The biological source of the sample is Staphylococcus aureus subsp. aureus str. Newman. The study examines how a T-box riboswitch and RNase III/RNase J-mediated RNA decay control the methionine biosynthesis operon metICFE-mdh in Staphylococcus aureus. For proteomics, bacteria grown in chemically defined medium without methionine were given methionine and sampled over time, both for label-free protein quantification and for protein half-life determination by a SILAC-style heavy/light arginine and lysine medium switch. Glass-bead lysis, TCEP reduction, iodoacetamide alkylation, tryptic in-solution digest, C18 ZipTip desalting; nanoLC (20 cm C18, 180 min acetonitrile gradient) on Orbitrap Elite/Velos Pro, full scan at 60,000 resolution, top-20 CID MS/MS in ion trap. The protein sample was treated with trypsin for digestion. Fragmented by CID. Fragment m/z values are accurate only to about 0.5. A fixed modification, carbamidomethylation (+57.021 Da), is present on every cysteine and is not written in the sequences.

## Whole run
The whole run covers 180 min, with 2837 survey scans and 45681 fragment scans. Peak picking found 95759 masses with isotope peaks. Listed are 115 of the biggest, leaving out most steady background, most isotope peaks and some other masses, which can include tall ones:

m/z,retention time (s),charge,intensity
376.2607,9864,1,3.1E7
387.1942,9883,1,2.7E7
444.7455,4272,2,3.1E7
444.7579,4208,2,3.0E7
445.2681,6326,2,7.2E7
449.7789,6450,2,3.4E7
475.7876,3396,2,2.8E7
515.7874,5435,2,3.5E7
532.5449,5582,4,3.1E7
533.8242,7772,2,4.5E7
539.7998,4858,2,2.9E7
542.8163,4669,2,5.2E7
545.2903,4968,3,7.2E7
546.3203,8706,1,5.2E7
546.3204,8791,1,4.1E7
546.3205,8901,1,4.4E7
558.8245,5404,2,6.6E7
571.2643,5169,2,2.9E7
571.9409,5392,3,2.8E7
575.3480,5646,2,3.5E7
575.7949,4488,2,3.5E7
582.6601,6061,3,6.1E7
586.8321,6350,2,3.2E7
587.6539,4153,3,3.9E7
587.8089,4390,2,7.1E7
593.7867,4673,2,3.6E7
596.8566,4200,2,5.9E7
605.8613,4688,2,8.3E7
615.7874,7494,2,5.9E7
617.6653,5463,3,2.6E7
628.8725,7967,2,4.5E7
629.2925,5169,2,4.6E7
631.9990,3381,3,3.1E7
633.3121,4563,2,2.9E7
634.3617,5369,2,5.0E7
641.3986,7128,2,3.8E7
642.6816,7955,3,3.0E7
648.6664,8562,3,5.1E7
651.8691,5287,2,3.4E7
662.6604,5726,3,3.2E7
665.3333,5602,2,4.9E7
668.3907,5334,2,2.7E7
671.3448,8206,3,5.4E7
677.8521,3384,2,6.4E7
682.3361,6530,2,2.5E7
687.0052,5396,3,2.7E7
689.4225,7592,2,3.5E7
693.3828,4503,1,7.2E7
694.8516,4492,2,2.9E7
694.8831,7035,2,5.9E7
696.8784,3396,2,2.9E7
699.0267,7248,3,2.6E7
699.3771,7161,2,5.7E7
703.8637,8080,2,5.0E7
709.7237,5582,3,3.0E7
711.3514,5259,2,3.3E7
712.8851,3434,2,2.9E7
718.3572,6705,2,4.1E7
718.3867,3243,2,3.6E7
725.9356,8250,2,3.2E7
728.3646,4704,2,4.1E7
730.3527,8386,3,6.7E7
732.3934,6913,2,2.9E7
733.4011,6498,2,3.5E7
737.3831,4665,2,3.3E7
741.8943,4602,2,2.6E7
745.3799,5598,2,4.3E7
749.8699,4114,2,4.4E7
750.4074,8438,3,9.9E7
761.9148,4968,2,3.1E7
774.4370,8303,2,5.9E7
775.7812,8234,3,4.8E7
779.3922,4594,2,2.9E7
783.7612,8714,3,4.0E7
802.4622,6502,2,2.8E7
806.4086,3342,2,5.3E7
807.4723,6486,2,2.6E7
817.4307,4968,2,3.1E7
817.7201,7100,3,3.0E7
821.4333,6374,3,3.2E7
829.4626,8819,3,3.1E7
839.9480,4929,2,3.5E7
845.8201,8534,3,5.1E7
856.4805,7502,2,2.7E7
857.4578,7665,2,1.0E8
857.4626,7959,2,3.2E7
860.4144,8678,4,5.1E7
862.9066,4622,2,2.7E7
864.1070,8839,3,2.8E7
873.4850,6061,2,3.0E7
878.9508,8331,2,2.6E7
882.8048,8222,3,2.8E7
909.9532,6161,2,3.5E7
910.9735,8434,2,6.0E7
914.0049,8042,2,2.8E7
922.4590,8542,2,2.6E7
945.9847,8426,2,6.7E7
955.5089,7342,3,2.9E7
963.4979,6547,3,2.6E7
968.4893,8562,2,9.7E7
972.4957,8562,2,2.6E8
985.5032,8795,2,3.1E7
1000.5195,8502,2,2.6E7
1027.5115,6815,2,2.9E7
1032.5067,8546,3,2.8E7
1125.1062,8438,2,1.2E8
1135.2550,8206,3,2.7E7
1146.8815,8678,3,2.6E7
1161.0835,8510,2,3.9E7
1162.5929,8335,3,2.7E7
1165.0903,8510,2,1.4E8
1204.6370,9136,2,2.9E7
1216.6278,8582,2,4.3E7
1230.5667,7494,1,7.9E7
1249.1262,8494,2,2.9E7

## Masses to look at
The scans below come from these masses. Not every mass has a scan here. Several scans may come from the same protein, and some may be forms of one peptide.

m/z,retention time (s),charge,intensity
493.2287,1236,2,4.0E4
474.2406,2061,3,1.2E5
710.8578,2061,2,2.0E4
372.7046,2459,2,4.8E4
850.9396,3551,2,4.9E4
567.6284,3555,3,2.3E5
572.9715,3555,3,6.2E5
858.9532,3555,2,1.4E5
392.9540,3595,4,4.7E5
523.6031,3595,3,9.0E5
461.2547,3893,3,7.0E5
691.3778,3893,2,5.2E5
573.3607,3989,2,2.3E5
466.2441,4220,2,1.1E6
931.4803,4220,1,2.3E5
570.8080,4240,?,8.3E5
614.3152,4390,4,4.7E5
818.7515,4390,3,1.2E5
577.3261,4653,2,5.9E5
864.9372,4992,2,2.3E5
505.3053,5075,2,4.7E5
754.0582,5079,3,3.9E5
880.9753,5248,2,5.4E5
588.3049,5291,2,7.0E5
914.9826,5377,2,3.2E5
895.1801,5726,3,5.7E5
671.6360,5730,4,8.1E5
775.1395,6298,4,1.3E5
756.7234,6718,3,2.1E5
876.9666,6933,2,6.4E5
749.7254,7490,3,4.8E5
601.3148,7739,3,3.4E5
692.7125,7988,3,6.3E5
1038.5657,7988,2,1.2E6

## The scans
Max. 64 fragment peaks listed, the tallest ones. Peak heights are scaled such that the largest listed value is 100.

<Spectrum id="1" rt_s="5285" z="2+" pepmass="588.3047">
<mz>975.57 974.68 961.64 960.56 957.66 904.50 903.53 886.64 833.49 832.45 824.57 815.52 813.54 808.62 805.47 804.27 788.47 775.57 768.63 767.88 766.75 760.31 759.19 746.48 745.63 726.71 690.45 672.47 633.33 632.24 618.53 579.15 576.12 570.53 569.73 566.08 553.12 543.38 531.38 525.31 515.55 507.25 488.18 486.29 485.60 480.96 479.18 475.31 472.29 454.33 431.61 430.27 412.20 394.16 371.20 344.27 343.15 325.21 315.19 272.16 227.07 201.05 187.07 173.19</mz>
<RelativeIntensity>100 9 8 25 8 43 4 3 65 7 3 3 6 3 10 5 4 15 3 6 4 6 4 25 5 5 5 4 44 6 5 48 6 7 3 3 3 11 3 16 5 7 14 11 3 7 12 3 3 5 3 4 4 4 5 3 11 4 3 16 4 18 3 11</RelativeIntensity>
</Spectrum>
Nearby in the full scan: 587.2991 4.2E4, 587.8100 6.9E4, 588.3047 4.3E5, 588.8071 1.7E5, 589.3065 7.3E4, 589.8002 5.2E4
Ranking:
* SLAASLFDSEK[Label:13C(6)15N(2)] (99%)
Assignments: 371.20 [y_3], 486.29 [y_4], 633.33 [y_5], 746.48 [y_6], 833.49 [y_7], 904.50 [y_8], 975.57 [y_9], 488.18 [y_9²⁺], 201.05 [b_2], 272.16 [b_3], 343.15 [b_4], 430.27 [b_5], 543.38 [b_6], 690.45 [b_7], 805.47 [b_8], 815.52 [y_7-H2O], 325.21 [b_4-H2O], 412.20 [b_5-H2O], 525.31 [b_6-H2O], 672.47 [b_7-H2O], 173.19 [a_2], 315.19 [a_4], 579.15 [precursor-H2O²⁺]

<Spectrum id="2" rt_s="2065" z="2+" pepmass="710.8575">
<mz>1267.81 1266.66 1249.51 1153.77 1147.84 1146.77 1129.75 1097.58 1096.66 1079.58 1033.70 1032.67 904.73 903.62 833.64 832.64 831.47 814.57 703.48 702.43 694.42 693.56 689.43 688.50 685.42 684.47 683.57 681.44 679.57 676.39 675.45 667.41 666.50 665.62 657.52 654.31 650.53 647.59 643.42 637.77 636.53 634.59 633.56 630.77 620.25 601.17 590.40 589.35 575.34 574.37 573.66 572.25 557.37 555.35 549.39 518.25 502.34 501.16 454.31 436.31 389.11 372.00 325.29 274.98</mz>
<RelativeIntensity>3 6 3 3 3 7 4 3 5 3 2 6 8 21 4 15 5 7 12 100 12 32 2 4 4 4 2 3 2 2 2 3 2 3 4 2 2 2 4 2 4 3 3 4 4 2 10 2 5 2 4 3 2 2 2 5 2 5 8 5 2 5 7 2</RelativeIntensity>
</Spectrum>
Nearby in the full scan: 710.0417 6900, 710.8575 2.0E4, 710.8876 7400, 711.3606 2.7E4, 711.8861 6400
Ranking:
* CNNEAELK[Label:13C(6)15N(2)]EGIK[Label:13C(6)15N(2)] (99%)
Assignments: 325.29 [y_3], 454.31 [y_4], 590.40 [y_5], 832.64 [y_7], 903.62 [y_8], 1032.67 [y_9], 1146.77 [y_10], 389.11 [b_3], 518.25 [b_4], 589.35 [b_5], 831.47 [b_7], 1096.66 [b_9], 1266.66 [b_11], 436.31 [y_4-H2O], 814.57 [y_7-H2O], 1129.75 [y_10-NH3], 501.16 [b_4-NH3], 572.25 [b_5-NH3], 1079.58 [b_9-NH3], 502.34 [b_4-NH3 13C], 833.64 [y_7 13C], 904.73 [y_8 13C], 1033.70 [y_9 13C], 1097.58 [b_9 13C], 1147.84 [y_10 13C], 1267.81 [b_11 13C]

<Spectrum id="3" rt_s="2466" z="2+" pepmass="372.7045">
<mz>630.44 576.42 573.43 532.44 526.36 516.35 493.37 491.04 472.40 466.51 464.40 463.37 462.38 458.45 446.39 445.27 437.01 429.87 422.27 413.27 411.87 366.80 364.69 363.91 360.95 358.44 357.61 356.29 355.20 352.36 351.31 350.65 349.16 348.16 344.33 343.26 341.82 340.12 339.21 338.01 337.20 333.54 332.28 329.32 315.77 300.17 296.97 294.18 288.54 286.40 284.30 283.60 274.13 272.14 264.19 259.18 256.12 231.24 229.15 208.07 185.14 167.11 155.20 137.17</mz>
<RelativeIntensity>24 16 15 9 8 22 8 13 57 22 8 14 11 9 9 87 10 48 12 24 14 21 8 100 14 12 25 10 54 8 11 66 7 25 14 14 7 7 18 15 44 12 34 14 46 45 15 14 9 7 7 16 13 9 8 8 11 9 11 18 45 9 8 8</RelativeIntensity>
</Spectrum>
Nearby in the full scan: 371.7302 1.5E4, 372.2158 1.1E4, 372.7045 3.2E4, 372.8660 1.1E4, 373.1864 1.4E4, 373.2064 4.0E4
Ranking:
* GGGGALFR[Label:13C(6)15N(4)] (99%)
Assignments: 185.14 [y_1], 332.28 [y_2], 445.27 [y_3], 516.35 [y_4], 573.43 [y_5], 630.44 [y_6], 315.77 [y_6²⁺], 344.33 [y_7²⁺], 229.15 [b_4], 300.17 [b_5], 413.27 [b_6], 167.11 [y_1-H2O], 363.91 [precursor-H2O²⁺], 446.39 [y_3 13C]

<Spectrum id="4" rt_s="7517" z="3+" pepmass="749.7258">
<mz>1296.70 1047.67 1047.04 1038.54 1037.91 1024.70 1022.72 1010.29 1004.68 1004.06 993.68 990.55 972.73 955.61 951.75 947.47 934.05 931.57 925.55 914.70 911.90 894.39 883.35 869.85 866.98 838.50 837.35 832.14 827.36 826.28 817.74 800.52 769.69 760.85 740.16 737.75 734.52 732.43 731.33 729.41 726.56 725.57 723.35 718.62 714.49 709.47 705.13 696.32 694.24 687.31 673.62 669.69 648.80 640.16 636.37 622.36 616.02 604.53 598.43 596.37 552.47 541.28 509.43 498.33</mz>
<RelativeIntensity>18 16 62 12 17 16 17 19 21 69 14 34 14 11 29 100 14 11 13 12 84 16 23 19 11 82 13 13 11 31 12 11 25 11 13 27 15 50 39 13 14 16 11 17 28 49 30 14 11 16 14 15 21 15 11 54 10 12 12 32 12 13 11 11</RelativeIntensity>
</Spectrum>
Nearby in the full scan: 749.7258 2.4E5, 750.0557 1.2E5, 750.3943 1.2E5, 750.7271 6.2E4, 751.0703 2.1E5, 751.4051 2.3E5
Ranking:
* STDELHLENGEALEISQLLK[Label:13C(6)15N(2)] (99%)
Assignments: 509.43 [y_4], 596.37 [y_5], 709.47 [y_6], 838.50 [y_7], 951.75 [y_8], 1022.72 [y_9], 972.73 [y_17²⁺], 925.55 [b_8], 1296.70 [b_12], 826.28 [b_15²⁺], 869.85 [b_16²⁺], 934.05 [b_17²⁺], 990.55 [b_18²⁺], 1047.04 [b_19²⁺], 1004.68 [y_9-H2O], 648.80 [b_12²⁺ or y_17³⁺]

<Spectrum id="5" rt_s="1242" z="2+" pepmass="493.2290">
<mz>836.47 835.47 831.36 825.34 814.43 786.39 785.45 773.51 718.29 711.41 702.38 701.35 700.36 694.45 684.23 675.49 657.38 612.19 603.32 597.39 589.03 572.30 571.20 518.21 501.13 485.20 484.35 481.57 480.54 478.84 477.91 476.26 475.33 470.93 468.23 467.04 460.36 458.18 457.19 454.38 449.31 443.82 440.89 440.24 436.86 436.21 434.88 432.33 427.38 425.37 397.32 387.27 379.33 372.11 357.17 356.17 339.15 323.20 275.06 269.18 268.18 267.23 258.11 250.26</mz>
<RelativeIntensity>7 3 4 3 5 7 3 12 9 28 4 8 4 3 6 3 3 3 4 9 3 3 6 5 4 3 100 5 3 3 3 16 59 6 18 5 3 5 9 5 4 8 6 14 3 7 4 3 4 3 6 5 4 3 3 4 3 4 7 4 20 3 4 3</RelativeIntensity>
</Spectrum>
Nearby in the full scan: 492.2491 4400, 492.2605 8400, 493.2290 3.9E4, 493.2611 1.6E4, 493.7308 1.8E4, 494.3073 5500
Against scan 2, the neutral mass is about 435.26 Da lighter. The peaks in common include scan 2's b_4 and b_7. Moved by the same mass: that scan's y_7 to 397.32 (y_3 here), y_8 to 468.23 (y_4 here), y_9 to 597.39 (y_5 here), y_10 to 711.41 (y_6 here).
Ranking:
* CNNEAELK[Label:13C(6)15N(2)] (99%)
Assignments: 268.18 [y_2], 397.32 [y_3], 468.23 [y_4], 597.39 [y_5], 711.41 [y_6], 275.06 [b_2], 518.21 [b_4], 718.29 [b_6], 831.36 [b_7], 250.26 [y_2-H2O], 379.33 [y_3-H2O], 258.11 [b_2-NH3], 372.11 [b_3-NH3], 501.13 [b_4-NH3], 571.20 [b_5-H2O], 700.36 [b_6-H2O], 701.35 [b_6-NH3], 814.43 [b_7-NH3], 484.35 [precursor-H2O²⁺], 702.38 [b_6-NH3 13C]

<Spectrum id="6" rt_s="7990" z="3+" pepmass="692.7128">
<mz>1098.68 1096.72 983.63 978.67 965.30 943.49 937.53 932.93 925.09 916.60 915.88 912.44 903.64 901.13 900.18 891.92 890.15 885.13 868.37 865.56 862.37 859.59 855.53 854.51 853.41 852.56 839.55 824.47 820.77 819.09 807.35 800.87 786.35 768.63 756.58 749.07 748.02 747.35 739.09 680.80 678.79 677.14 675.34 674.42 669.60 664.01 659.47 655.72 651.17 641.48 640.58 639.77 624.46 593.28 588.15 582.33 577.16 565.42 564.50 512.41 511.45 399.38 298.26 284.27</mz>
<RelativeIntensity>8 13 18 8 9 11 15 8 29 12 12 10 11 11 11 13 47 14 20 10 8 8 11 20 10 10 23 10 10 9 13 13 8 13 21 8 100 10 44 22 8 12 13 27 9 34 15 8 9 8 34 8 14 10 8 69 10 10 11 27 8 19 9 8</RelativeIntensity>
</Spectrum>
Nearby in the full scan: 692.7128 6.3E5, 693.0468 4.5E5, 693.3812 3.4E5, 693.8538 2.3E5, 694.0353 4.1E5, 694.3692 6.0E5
Ranking:
* VQLQIPADLDEDVQLTLR[Label:13C(6)15N(4)] (99%)
Assignments: 298.26 [y_2], 399.38 [y_3], 512.41 [y_4], 640.58 [y_5], 854.51 [y_7], 983.63 [y_8], 1098.68 [y_9], 664.01 [y_11²⁺], 748.02 [y_13²⁺], 925.09 [y_16²⁺], 582.33 [b_5], 865.56 [b_8], 978.67 [b_9], 669.60 [b_12²⁺], 839.55 [b_15²⁺], 890.15 [b_16²⁺], 859.59 [y_15-H2O²⁺], 564.50 [b_5-H2O], 641.48 [y_5 13C], 855.53 [y_7 13C]

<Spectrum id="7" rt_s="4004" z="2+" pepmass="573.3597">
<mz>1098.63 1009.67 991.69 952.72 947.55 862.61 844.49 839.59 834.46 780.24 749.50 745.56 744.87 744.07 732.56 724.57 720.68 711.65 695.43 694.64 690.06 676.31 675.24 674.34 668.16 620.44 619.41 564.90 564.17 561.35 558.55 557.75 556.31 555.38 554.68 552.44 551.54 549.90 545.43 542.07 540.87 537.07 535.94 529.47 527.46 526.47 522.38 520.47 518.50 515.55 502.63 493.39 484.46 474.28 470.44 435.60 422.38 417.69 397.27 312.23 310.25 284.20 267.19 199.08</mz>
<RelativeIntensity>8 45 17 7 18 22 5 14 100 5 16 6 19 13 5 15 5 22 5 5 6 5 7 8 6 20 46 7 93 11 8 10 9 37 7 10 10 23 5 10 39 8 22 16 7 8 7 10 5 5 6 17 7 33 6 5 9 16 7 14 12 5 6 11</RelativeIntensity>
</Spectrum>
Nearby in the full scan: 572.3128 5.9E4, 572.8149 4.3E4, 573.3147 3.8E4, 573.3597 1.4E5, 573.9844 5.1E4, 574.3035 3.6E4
Ranking:
* K[Label:13C(6)15N(2)]GIDTLIIEK[Label:13C(6)15N(2)] (99%)
Assignments: 284.20 [y_2], 397.27 [y_3], 312.23 [y_5²⁺], 724.57 [y_6], 839.59 [y_7], 952.72 [y_8], 1009.67 [y_9], 422.38 [b_4], 749.50 [b_7], 862.61 [b_8], 991.69 [b_9], 267.19 [y_2-NH3], 493.39 [y_4-NH3], 619.41 [b_6-NH3], 732.56 [b_7-NH3], 564.17 [precursor-H2O²⁺], 620.44 [b_6-NH3 13C]

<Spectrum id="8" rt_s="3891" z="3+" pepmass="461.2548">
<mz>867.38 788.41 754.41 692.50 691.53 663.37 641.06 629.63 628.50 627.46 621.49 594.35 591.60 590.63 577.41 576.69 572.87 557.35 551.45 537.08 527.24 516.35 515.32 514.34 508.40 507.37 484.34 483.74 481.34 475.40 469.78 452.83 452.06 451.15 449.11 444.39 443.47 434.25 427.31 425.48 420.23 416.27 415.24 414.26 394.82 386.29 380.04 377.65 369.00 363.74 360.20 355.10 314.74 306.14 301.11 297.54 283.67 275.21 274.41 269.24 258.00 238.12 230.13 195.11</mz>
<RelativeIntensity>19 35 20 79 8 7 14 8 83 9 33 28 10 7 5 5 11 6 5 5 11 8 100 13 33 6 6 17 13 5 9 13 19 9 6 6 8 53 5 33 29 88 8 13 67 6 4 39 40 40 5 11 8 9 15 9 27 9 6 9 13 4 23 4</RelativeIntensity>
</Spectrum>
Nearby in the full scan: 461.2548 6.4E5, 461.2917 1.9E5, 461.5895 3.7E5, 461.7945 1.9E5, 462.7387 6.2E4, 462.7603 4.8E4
Ranking:
* TK[Label:13C(6)15N(2)]ENICIVFGGK[Label:13C(6)15N(2)] (99%)
Assignments: 269.24 [y_3], 416.27 [y_4], 515.32 [y_5], 628.50 [y_6], 314.74 [y_6²⁺], 788.41 [y_7], 394.82 [y_7²⁺], 451.15 [y_8²⁺], 508.40 [y_9²⁺], 572.87 [y_10²⁺], 641.06 [y_11²⁺], 238.12 [b_2], 481.34 [b_4], 594.35 [b_5], 754.41 [b_6], 377.65 [b_6²⁺], 867.38 [b_7], 434.25 [b_7²⁺], 483.74 [b_8²⁺], 557.35 [b_9²⁺], 195.11 [y_2-NH3], 425.48 [b_7-H2O²⁺], 516.35 [y_5 13C], 629.63 [y_6 13C]

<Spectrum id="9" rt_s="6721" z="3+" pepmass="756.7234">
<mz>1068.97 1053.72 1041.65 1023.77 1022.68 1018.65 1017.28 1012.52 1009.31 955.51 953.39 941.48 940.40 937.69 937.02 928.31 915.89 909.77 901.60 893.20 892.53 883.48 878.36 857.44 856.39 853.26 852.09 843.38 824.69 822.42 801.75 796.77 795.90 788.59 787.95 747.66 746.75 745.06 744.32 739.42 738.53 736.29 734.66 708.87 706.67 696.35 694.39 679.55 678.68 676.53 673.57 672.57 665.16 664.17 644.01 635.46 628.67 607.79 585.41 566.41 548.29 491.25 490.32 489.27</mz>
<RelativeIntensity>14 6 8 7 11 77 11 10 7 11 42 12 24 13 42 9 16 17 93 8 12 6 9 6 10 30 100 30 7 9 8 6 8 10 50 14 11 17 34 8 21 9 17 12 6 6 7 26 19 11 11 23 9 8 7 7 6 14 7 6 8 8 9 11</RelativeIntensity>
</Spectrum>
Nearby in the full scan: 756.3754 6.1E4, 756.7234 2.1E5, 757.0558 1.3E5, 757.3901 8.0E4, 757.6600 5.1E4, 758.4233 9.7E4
Ranking:
* MTYAVQSALQQAVELSQQHK[Label:13C(6)15N(2)] (99%)
Assignments: 548.29 [y_4], 635.46 [y_5], 708.87 [y_12²⁺], 744.32 [y_13²⁺], 787.95 [y_14²⁺], 852.09 [y_15²⁺], 901.60 [y_16²⁺], 937.02 [y_17²⁺], 1018.65 [y_18²⁺], 1068.97 [y_19²⁺], 566.41 [b_5], 694.39 [b_6], 696.35 [b_13²⁺]

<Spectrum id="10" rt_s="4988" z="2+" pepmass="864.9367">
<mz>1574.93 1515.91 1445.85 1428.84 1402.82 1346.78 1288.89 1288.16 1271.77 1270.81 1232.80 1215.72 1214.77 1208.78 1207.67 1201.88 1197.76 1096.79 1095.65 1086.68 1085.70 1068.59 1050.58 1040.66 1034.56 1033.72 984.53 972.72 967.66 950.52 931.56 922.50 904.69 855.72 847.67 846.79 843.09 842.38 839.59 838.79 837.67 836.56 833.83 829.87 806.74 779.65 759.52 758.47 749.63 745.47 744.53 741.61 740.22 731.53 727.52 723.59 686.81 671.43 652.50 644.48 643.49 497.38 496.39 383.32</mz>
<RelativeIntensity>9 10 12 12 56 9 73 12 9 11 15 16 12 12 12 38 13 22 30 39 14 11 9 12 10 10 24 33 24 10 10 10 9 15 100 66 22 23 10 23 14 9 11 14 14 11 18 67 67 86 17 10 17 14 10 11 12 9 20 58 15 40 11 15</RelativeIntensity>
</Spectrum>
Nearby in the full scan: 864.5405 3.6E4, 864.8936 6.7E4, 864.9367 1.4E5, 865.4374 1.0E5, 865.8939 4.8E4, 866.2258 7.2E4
Ranking:
* VNLNSDNNLTFNVEK[Label:13C(6)15N(2)] (99%)
Assignments: 383.32 [y_3], 497.38 [y_4], 644.48 [y_5], 745.47 [y_6], 972.72 [y_8], 1086.68 [y_9], 1201.88 [y_10], 1288.89 [y_11], 1402.82 [y_12], 1515.91 [y_13], 758.47 [y_13²⁺], 643.49 [b_6], 984.53 [b_9], 1085.70 [b_10], 1232.80 [b_11], 1346.78 [b_12], 1445.85 [b_13], 1574.93 [b_14], 727.52 [y_6-H2O], 1270.81 [y_11-H2O], 749.63 [y_13-H2O²⁺], 967.66 [b_9-NH3], 1214.77 [b_11-H2O], 1215.72 [b_11-NH3], 1428.84 [b_13-NH3], 1068.59 [b_10-NH3 or y_9-H2O], 1271.77 [y_11-H2O 13C]

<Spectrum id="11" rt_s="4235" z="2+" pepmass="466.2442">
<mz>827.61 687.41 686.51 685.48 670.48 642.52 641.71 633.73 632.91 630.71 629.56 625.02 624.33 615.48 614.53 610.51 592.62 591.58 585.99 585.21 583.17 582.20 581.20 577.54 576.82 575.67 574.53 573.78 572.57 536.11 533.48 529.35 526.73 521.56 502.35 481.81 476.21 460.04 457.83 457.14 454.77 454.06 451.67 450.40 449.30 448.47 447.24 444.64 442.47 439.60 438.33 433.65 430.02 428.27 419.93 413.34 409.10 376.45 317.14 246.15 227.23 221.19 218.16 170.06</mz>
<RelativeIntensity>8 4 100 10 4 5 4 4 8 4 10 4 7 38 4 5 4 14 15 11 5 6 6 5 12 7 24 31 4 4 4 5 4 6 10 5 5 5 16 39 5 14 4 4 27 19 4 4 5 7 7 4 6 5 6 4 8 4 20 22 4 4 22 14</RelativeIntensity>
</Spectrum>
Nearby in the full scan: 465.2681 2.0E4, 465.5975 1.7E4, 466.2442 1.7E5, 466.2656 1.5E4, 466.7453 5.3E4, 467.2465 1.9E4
Ranking:
* NMALEAFK[Label:13C(6)15N(2)] (95%)
Assignments: 502.35 [y_4], 615.48 [y_5], 686.51 [y_6], 246.15 [b_2], 317.14 [b_3], 413.34 [b_4-NH3], 218.16 [a_2], 457.14 [precursor-H2O²⁺], 687.41 [y_6 13C]

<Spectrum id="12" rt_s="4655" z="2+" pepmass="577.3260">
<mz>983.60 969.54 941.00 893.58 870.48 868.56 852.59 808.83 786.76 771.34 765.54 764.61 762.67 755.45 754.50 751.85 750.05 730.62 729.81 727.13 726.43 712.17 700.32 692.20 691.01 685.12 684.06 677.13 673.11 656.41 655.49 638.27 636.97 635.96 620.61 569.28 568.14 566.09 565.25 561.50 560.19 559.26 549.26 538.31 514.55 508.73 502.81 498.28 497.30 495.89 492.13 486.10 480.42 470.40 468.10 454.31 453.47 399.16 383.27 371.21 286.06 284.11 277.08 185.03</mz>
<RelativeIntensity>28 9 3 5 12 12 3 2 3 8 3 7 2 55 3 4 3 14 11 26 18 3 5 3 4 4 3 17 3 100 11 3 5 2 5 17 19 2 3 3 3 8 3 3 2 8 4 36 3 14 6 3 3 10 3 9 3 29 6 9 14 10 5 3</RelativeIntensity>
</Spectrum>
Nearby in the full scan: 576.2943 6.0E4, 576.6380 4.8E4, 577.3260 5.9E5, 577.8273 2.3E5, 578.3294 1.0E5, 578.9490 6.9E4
Ranking:
* AVDLVSDAVVR[Label:13C(6)15N(4)] (99%)
Assignments: 185.03 [y_1], 284.11 [y_2], 383.27 [y_3], 454.31 [y_4], 656.41 [y_6], 755.45 [y_7], 868.56 [y_8], 983.60 [y_9], 286.06 [b_3], 399.16 [b_4], 498.28 [b_5], 700.32 [b_7], 771.34 [b_8], 870.48 [b_9], 969.54 [b_10], 638.27 [y_6-H2O], 371.21 [a_4], 568.14 [precursor-H2O²⁺]

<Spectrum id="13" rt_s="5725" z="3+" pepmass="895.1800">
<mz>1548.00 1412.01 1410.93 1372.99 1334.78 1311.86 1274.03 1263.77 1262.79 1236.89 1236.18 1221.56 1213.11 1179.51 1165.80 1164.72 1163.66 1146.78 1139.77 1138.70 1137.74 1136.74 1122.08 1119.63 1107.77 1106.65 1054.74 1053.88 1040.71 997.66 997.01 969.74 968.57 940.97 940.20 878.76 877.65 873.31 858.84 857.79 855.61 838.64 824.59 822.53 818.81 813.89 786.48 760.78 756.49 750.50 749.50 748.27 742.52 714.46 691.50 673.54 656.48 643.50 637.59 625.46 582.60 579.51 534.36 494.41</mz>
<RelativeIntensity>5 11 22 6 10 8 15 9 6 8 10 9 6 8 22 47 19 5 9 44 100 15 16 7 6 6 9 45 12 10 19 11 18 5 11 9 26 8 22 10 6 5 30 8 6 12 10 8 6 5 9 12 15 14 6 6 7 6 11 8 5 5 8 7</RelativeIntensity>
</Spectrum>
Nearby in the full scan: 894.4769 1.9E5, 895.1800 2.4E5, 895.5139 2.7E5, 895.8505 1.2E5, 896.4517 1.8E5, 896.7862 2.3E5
Ranking:
* LVNDK[Label:13C(6)15N(2)]LNYPVFVK[Label:13C(6)15N(2)]PANLGSSVGISK[Label:13C(6)15N(2)] (99%)
Assignments: 742.52 [y_8], 855.61 [y_9], 1040.71 [y_11], 1137.74 [y_12], 637.59 [y_13²⁺], 1372.99 [y_14], 760.78 [y_15²⁺], 858.84 [y_17²⁺], 940.20 [y_18²⁺], 997.01 [y_19²⁺], 1053.88 [y_20²⁺], 1122.08 [y_21²⁺], 748.27 [y_21³⁺], 1179.51 [y_22²⁺], 1236.18 [y_23²⁺], 824.59 [y_23³⁺], 691.50 [b_6], 968.57 [b_8], 1164.72 [b_10], 1311.86 [b_11], 656.48 [b_11²⁺], 1410.93 [b_12], 822.53 [b_14²⁺], 494.41 [y_5-NH3], 838.64 [y_9-NH3], 673.54 [b_6-H2O], 1146.78 [b_10-H2O], 1136.74 [b_21²⁺ or a_10], 1138.70 [y_12 13C], 1165.80 [b_10 13C], 1412.01 [b_12 13C]

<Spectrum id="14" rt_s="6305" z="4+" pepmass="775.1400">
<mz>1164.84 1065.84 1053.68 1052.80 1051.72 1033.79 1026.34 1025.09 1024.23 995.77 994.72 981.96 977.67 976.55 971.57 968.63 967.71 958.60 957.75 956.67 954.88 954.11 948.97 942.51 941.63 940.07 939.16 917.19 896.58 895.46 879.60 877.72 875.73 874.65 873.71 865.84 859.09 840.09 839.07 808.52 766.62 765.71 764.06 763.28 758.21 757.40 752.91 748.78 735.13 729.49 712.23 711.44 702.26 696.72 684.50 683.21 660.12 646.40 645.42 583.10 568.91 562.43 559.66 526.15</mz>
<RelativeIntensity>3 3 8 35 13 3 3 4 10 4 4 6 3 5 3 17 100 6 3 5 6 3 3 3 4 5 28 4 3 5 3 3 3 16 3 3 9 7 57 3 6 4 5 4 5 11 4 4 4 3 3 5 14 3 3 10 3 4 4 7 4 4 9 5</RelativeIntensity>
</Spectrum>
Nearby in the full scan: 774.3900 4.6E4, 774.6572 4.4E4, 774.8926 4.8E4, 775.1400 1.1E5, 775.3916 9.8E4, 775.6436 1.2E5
Ranking:
* VHLIVMDSVGIGEAPDAADFK[Label:13C(6)15N(2)]DEGSHTLR[Label:13C(6)15N(4)] (90%)
Assignments: 839.07 [y_15²⁺], 559.66 [y_15³⁺], 874.65 [y_16²⁺], 939.16 [y_17²⁺], 967.71 [y_18²⁺], 1024.23 [y_19²⁺], 683.21 [y_19³⁺], 1052.80 [y_20²⁺], 562.43 [b_5], 895.46 [b_8], 1051.72 [b_10], 702.26 [y_20³⁺ or b_14-H2O²⁺], 896.58 [b_8 13C]

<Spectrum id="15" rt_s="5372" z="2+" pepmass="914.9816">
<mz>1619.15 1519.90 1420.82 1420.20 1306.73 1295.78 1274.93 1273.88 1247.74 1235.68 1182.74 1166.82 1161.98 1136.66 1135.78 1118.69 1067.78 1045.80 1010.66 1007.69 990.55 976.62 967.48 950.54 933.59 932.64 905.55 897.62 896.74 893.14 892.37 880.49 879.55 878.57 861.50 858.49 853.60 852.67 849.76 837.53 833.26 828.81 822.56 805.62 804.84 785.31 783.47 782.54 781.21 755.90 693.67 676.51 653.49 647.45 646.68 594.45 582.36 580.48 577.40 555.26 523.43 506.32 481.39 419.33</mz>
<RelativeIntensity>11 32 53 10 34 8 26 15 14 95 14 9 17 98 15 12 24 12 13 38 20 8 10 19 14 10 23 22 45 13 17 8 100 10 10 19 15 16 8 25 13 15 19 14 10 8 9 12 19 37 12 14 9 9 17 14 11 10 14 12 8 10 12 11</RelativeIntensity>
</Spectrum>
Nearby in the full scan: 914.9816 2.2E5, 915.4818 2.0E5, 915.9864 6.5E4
Ranking:
* LPVVNAVEQPEAYYTK[Label:13C(6)15N(2)] (99%)
Assignments: 419.33 [y_3], 582.36 [y_4], 653.49 [y_5], 782.54 [y_6], 879.55 [y_7], 1007.69 [y_8], 1136.66 [y_9], 1235.68 [y_10], 1306.73 [y_11], 1420.82 [y_12], 1519.90 [y_13], 858.49 [y_15²⁺], 523.43 [b_5], 594.45 [b_6], 693.67 [b_7], 822.56 [b_8], 950.54 [b_9], 1247.74 [b_12], 861.50 [y_7-H2O], 990.55 [y_8-NH3], 849.76 [y_15-H2O²⁺], 506.32 [b_5-NH3], 577.40 [b_6-NH3], 676.51 [b_7-NH3], 805.62 [b_8-NH3], 932.64 [b_9-H2O], 933.59 [b_9-NH3], 880.49 [y_7 13C]

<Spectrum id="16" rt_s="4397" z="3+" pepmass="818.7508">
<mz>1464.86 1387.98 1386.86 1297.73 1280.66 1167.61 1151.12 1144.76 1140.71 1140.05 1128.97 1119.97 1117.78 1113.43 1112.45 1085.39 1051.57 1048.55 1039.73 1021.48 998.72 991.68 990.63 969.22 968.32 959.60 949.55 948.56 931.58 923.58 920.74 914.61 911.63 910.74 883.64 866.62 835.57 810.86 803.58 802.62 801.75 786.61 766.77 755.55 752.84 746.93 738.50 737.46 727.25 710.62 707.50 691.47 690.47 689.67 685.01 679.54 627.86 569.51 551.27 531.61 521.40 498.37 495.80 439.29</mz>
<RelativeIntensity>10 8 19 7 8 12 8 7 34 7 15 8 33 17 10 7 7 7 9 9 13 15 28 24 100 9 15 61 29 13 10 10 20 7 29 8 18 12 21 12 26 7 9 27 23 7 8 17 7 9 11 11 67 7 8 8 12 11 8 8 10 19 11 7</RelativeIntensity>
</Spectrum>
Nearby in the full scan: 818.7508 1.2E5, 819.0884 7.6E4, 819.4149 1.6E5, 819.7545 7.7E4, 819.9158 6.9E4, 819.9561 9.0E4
Ranking:
* VVANK[Label:13C(6)15N(2)]PASGTQIIDEWGEHQMK[Label:13C(6)15N(2)] (99%)
Assignments: 551.27 [y_4], 737.46 [y_6], 923.58 [y_7], 1167.61 [y_9], 1280.66 [y_10], 968.32 [y_17²⁺], 1128.97 [y_20²⁺], 531.61 [b_11²⁺], 766.77 [b_15²⁺], 1021.48 [b_19²⁺], 1085.39 [b_20²⁺], 738.50 [y_6 13C]

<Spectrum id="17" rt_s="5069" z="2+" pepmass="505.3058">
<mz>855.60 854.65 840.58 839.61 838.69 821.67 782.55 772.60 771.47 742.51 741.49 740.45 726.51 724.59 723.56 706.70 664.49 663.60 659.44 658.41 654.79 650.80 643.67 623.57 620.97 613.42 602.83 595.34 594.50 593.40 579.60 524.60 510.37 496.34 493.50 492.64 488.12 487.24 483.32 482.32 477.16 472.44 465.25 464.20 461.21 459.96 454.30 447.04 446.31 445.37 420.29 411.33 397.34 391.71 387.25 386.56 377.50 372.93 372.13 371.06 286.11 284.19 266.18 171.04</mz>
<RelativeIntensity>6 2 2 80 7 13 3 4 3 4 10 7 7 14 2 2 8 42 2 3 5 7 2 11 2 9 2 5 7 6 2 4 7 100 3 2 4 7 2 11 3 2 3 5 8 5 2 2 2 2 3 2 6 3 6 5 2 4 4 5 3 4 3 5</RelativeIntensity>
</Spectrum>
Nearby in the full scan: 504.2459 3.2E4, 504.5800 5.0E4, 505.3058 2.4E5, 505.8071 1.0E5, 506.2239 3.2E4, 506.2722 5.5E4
Against scan 7, this peptide measures about 136.11 Da lighter. The peaks in common include scan 7's y_2, y_3, y_6 and y_7. Shifted by that mass: scan 7's b_7 to 613.42 (b_6 here), b_8 to 726.51 (b_7 here), b_9 to 855.60 (b_8 here).
Ranking:
* GIDTLIIEK[Label:13C(6)15N(2)] (99%)
Assignments: 284.19 [y_2], 397.34 [y_3], 510.37 [y_4], 623.57 [y_5], 724.59 [y_6], 839.61 [y_7], 387.25 [b_4], 613.42 [b_6], 726.51 [b_7], 855.60 [b_8], 821.67 [y_7-H2O], 482.32 [b_5-H2O], 496.34 [precursor-H2O²⁺], 483.32 [b_5-H2O 13C], 840.58 [y_7 13C]

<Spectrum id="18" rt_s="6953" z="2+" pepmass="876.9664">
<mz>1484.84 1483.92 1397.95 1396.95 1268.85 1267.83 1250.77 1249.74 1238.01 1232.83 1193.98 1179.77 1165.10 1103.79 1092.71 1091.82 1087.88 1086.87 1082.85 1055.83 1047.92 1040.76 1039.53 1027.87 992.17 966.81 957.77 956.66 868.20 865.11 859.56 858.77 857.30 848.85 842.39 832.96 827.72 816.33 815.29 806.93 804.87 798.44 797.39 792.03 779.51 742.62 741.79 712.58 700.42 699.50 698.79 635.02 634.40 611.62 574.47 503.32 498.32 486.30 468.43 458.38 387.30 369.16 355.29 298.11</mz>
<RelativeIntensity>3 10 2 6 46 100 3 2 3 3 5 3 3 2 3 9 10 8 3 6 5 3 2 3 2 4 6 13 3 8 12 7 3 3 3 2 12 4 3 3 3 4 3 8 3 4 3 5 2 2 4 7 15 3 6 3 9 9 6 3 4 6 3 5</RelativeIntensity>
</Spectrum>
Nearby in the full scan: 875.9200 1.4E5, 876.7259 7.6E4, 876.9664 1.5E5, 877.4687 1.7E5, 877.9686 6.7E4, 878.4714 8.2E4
Ranking:
* VAVSEPDVEDTISILR[Label:13C(6)15N(4)] (99%)
Assignments: 498.32 [y_4], 611.62 [y_5], 712.58 [y_6], 956.66 [y_8], 1055.83 [y_9], 1267.83 [y_11], 634.40 [y_11²⁺], 1396.95 [y_12], 1483.92 [y_13], 742.62 [y_13²⁺], 792.03 [y_14²⁺], 486.30 [b_5], 797.39 [b_8], 1249.74 [y_11-H2O], 1250.77 [y_11-NH3], 468.43 [b_5-H2O], 779.51 [b_8-H2O], 458.38 [a_5], 827.72 [y_7 or y_15²⁺], 868.20 [precursor-H2O²⁺], 957.77 [y_8 13C], 1268.85 [y_11 13C], 1397.95 [y_12 13C], 1484.84 [y_13 13C]

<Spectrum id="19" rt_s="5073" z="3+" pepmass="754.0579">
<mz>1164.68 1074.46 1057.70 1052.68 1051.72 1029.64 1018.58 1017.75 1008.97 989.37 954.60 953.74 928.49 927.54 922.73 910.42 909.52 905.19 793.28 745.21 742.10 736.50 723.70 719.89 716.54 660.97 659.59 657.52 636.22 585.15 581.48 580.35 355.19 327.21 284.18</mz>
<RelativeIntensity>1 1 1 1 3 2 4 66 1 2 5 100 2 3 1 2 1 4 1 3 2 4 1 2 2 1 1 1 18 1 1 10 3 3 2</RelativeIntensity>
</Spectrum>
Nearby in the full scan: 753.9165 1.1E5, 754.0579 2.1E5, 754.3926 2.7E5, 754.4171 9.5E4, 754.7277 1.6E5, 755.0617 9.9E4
Ranking:
* LIGAPPGYIGHDEGGQLTEAVR[Label:13C(6)15N(4)] (90%)
Assignments: 905.19 [y_17²⁺], 636.22 [y_18³⁺], 1017.75 [y_20²⁺], 716.54 [y_21³⁺], 1029.64 [b_21-H2O²⁺], 327.21 [a_4], 953.74 [y_18²⁺ or b_19²⁺]

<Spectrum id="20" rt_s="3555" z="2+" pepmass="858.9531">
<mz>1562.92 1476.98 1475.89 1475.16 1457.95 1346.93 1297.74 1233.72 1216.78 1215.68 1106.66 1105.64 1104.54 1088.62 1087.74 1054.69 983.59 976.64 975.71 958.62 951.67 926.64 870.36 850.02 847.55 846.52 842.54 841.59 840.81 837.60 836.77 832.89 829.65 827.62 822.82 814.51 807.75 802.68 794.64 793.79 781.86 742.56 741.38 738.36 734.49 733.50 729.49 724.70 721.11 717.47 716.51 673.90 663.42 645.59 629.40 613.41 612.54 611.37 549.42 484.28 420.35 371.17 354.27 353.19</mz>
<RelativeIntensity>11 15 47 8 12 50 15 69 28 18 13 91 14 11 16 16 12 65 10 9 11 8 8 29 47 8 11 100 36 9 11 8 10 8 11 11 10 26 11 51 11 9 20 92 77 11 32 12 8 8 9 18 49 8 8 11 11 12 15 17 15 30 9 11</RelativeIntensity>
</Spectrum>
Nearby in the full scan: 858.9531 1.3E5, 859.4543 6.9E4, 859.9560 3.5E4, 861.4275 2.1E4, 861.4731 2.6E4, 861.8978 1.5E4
Ranking:
* LQELQEELANEK[Label:13C(6)15N(2)]EK[Label:13C(6)15N(2)] (99%)
Assignments: 420.35 [y_3], 549.42 [y_4], 663.42 [y_5], 734.49 [y_6], 847.55 [y_7], 976.64 [y_8], 1105.64 [y_9], 1233.72 [y_10], 1346.93 [y_11], 673.90 [y_11²⁺], 1475.89 [y_12], 738.36 [y_12²⁺], 802.68 [y_13²⁺], 371.17 [b_3], 484.28 [b_4], 741.38 [b_6], 870.36 [b_7], 983.59 [b_8], 1054.69 [b_9], 1297.74 [b_11], 1562.92 [b_13], 645.59 [y_5-H2O], 716.51 [y_6-H2O], 958.62 [y_8-H2O], 1215.68 [y_10-H2O], 729.49 [y_12-H2O²⁺], 353.19 [b_3-H2O], 850.02 [precursor-H2O²⁺], 742.56 [b_6 13C], 1106.66 [y_9 13C], 1476.98 [y_12 13C]

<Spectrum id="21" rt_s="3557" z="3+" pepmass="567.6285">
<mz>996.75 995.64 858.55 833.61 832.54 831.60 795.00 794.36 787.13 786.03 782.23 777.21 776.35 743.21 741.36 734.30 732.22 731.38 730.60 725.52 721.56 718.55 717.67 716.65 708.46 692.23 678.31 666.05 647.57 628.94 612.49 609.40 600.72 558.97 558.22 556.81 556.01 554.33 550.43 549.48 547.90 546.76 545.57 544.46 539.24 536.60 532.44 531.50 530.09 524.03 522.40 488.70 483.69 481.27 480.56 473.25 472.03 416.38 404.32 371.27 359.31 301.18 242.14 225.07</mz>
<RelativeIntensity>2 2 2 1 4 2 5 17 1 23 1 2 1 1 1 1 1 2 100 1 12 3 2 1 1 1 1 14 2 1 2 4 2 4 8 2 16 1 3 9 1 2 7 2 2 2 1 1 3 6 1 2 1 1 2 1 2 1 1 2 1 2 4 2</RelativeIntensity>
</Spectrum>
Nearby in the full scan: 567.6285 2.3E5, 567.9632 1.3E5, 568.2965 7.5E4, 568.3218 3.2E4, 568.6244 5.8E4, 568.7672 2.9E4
Against scan 20, the neutral mass is about 16.03 Da lighter. Moved by the same mass, divided by the ion's charge: scan 20's y_6 to 718.55, y_11²⁺ to 666.05, y_12²⁺ to 730.60, y_13²⁺ to 794.36.
Ranking:
* LQELQEELANEKEK (99%)
Assignments: 718.55 [y_6], 545.57 [y_9²⁺], 609.40 [y_10²⁺], 666.05 [y_11²⁺], 730.60 [y_12²⁺], 794.36 [y_13²⁺], 530.09 [y_13³⁺], 242.14 [b_2], 612.49 [b_5], 721.56 [y_12-H2O²⁺]

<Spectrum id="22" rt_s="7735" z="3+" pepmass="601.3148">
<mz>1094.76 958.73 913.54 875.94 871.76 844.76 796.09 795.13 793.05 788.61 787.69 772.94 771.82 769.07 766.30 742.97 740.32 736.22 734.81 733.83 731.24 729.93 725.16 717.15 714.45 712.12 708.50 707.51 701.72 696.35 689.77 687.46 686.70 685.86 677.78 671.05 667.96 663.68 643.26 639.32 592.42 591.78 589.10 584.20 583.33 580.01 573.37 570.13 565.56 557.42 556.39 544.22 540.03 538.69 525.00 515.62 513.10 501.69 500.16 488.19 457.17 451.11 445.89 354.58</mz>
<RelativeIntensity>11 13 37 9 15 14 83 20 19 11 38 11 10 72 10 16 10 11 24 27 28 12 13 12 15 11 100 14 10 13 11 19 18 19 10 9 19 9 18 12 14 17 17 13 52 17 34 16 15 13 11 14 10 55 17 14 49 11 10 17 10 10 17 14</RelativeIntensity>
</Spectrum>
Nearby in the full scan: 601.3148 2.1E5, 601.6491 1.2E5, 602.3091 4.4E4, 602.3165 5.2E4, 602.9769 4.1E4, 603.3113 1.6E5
Ranking:
* LWENMGLSYPELITK[Label:13C(6)15N(2)] (35%)
Assignments: 708.50 [y_6], 958.73 [y_8], 687.46 [y_12²⁺], 731.24 [b_6], 538.69 [b_9-H2O²⁺]

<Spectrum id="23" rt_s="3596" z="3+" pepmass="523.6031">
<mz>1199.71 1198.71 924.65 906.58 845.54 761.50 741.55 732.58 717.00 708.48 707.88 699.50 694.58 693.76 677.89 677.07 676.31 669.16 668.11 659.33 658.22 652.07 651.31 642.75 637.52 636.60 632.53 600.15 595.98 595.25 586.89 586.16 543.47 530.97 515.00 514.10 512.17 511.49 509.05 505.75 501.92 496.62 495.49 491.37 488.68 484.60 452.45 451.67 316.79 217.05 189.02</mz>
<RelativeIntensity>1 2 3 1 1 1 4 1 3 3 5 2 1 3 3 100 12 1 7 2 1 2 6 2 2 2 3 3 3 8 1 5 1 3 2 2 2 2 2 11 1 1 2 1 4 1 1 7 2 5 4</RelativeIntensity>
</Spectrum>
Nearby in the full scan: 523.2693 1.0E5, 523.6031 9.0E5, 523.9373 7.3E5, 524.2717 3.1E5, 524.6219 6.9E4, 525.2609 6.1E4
Ranking:
* SEYEK[Label:13C(6)15N(2)]YEHNILK[Label:13C(6)15N(2)] (99%)
Assignments: 495.49 [y_4], 632.53 [y_5], 316.79 [y_5²⁺], 761.50 [y_6], 924.65 [y_7], 530.97 [y_8²⁺], 677.07 [y_10²⁺], 741.55 [y_11²⁺], 217.05 [b_2], 651.31 [b_10²⁺], 707.88 [b_11²⁺], 668.11 [y_10-H2O²⁺]

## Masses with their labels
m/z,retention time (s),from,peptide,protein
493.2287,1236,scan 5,CNNEAELK[Label:13C(6)15N(2)],ddl
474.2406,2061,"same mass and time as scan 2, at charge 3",CNNEAELK[Label:13C(6)15N(2)]EGIK[Label:13C(6)15N(2)],ddl
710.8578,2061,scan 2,CNNEAELK[Label:13C(6)15N(2)]EGIK[Label:13C(6)15N(2)],ddl
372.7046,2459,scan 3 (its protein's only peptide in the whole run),GGGGALFR[Label:13C(6)15N(4)],rpiA (rests on one peptide)
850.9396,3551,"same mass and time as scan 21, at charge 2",LQELQEELANEKEK,clpB
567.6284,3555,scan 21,LQELQEELANEKEK,clpB
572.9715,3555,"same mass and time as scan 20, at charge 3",LQELQEELANEK[Label:13C(6)15N(2)]EK[Label:13C(6)15N(2)],clpB
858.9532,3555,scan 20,LQELQEELANEK[Label:13C(6)15N(2)]EK[Label:13C(6)15N(2)],clpB
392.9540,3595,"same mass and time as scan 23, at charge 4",SEYEK[Label:13C(6)15N(2)]YEHNILK[Label:13C(6)15N(2)],ddl
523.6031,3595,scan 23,SEYEK[Label:13C(6)15N(2)]YEHNILK[Label:13C(6)15N(2)],ddl
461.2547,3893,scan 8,TK[Label:13C(6)15N(2)]ENICIVFGGK[Label:13C(6)15N(2)],ddl
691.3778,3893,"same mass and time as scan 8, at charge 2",TK[Label:13C(6)15N(2)]ENICIVFGGK[Label:13C(6)15N(2)],ddl
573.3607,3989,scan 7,K[Label:13C(6)15N(2)]GIDTLIIEK[Label:13C(6)15N(2)],Pyridine nucleotide-disulphide oxidoreductase (A0A0H3K8L5)
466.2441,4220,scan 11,NMALEAFK[Label:13C(6)15N(2)],ddl
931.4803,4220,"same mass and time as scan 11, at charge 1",NMALEAFK[Label:13C(6)15N(2)],ddl
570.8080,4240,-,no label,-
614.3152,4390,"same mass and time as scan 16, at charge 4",VVANK[Label:13C(6)15N(2)]PASGTQIIDEWGEHQMK[Label:13C(6)15N(2)],deoB
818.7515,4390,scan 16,VVANK[Label:13C(6)15N(2)]PASGTQIIDEWGEHQMK[Label:13C(6)15N(2)],deoB
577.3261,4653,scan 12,AVDLVSDAVVR[Label:13C(6)15N(4)],clpB
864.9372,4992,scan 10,VNLNSDNNLTFNVEK[Label:13C(6)15N(2)],clpB
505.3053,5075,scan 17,GIDTLIIEK[Label:13C(6)15N(2)],Pyridine nucleotide-disulphide oxidoreductase (A0A0H3K8L5)
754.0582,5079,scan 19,LIGAPPGYIGHDEGGQLTEAVR[Label:13C(6)15N(4)],clpB
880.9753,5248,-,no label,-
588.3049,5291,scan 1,SLAASLFDSEK[Label:13C(6)15N(2)],clpB
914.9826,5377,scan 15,LPVVNAVEQPEAYYTK[Label:13C(6)15N(2)],deoB
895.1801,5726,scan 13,LVNDK[Label:13C(6)15N(2)]LNYPVFVK[Label:13C(6)15N(2)]PANLGSSVGISK[Label:13C(6)15N(2)],ddl
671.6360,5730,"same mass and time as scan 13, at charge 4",LVNDK[Label:13C(6)15N(2)]LNYPVFVK[Label:13C(6)15N(2)]PANLGSSVGISK[Label:13C(6)15N(2)],ddl
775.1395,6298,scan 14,VHLIVMDSVGIGEAPDAADFK[Label:13C(6)15N(2)]DEGSHTLR[Label:13C(6)15N(4)],deoB
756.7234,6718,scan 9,MTYAVQSALQQAVELSQQHK[Label:13C(6)15N(2)],clpB
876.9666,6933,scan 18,VAVSEPDVEDTISILR[Label:13C(6)15N(4)],clpB
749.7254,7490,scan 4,STDELHLENGEALEISQLLK[Label:13C(6)15N(2)],ddl
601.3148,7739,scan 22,LWENMGLSYPELITK[Label:13C(6)15N(2)] (only a guess),"ddl, if the peptide is right"
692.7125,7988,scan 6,VQLQIPADLDEDVQLTLR[Label:13C(6)15N(4)],ddl
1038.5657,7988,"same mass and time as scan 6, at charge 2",VQLQIPADLDEDVQLTLR[Label:13C(6)15N(4)],ddl

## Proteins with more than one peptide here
- Scans 1, 9, 10, 12, 18, 19, 20 and 21: 7 peptides of Chaperone protein ClpB (clpB, Q99VB5). These scans cover residues 6-25, 335-350, 440-453, 580-590, 621-631, 650-671 and 852-866 of its 869 residues.
- Scans 2, 4, 5, 6, 8, 11, 13 and 23: 8 peptides of D-alanine--D-alanine ligase (ddl, A6QIS7). These scans cover residues 2-13, 61-80, 153-201 and 257-282 of its 356 residues. Scan 22 may belong here too.
- Scans 7 and 17: 2 peptides of Pyridine nucleotide-disulphide oxidoreductase (NWMN_1388, A0A0H3K8L5). These scans cover residues 25-34 of its 328 residues.
- Scans 14, 15 and 16: 3 peptides of Phosphopentomutase (deoB, A6QDC3). These scans cover residues 8-36, 60-75 and 124-145 of its 392 residues.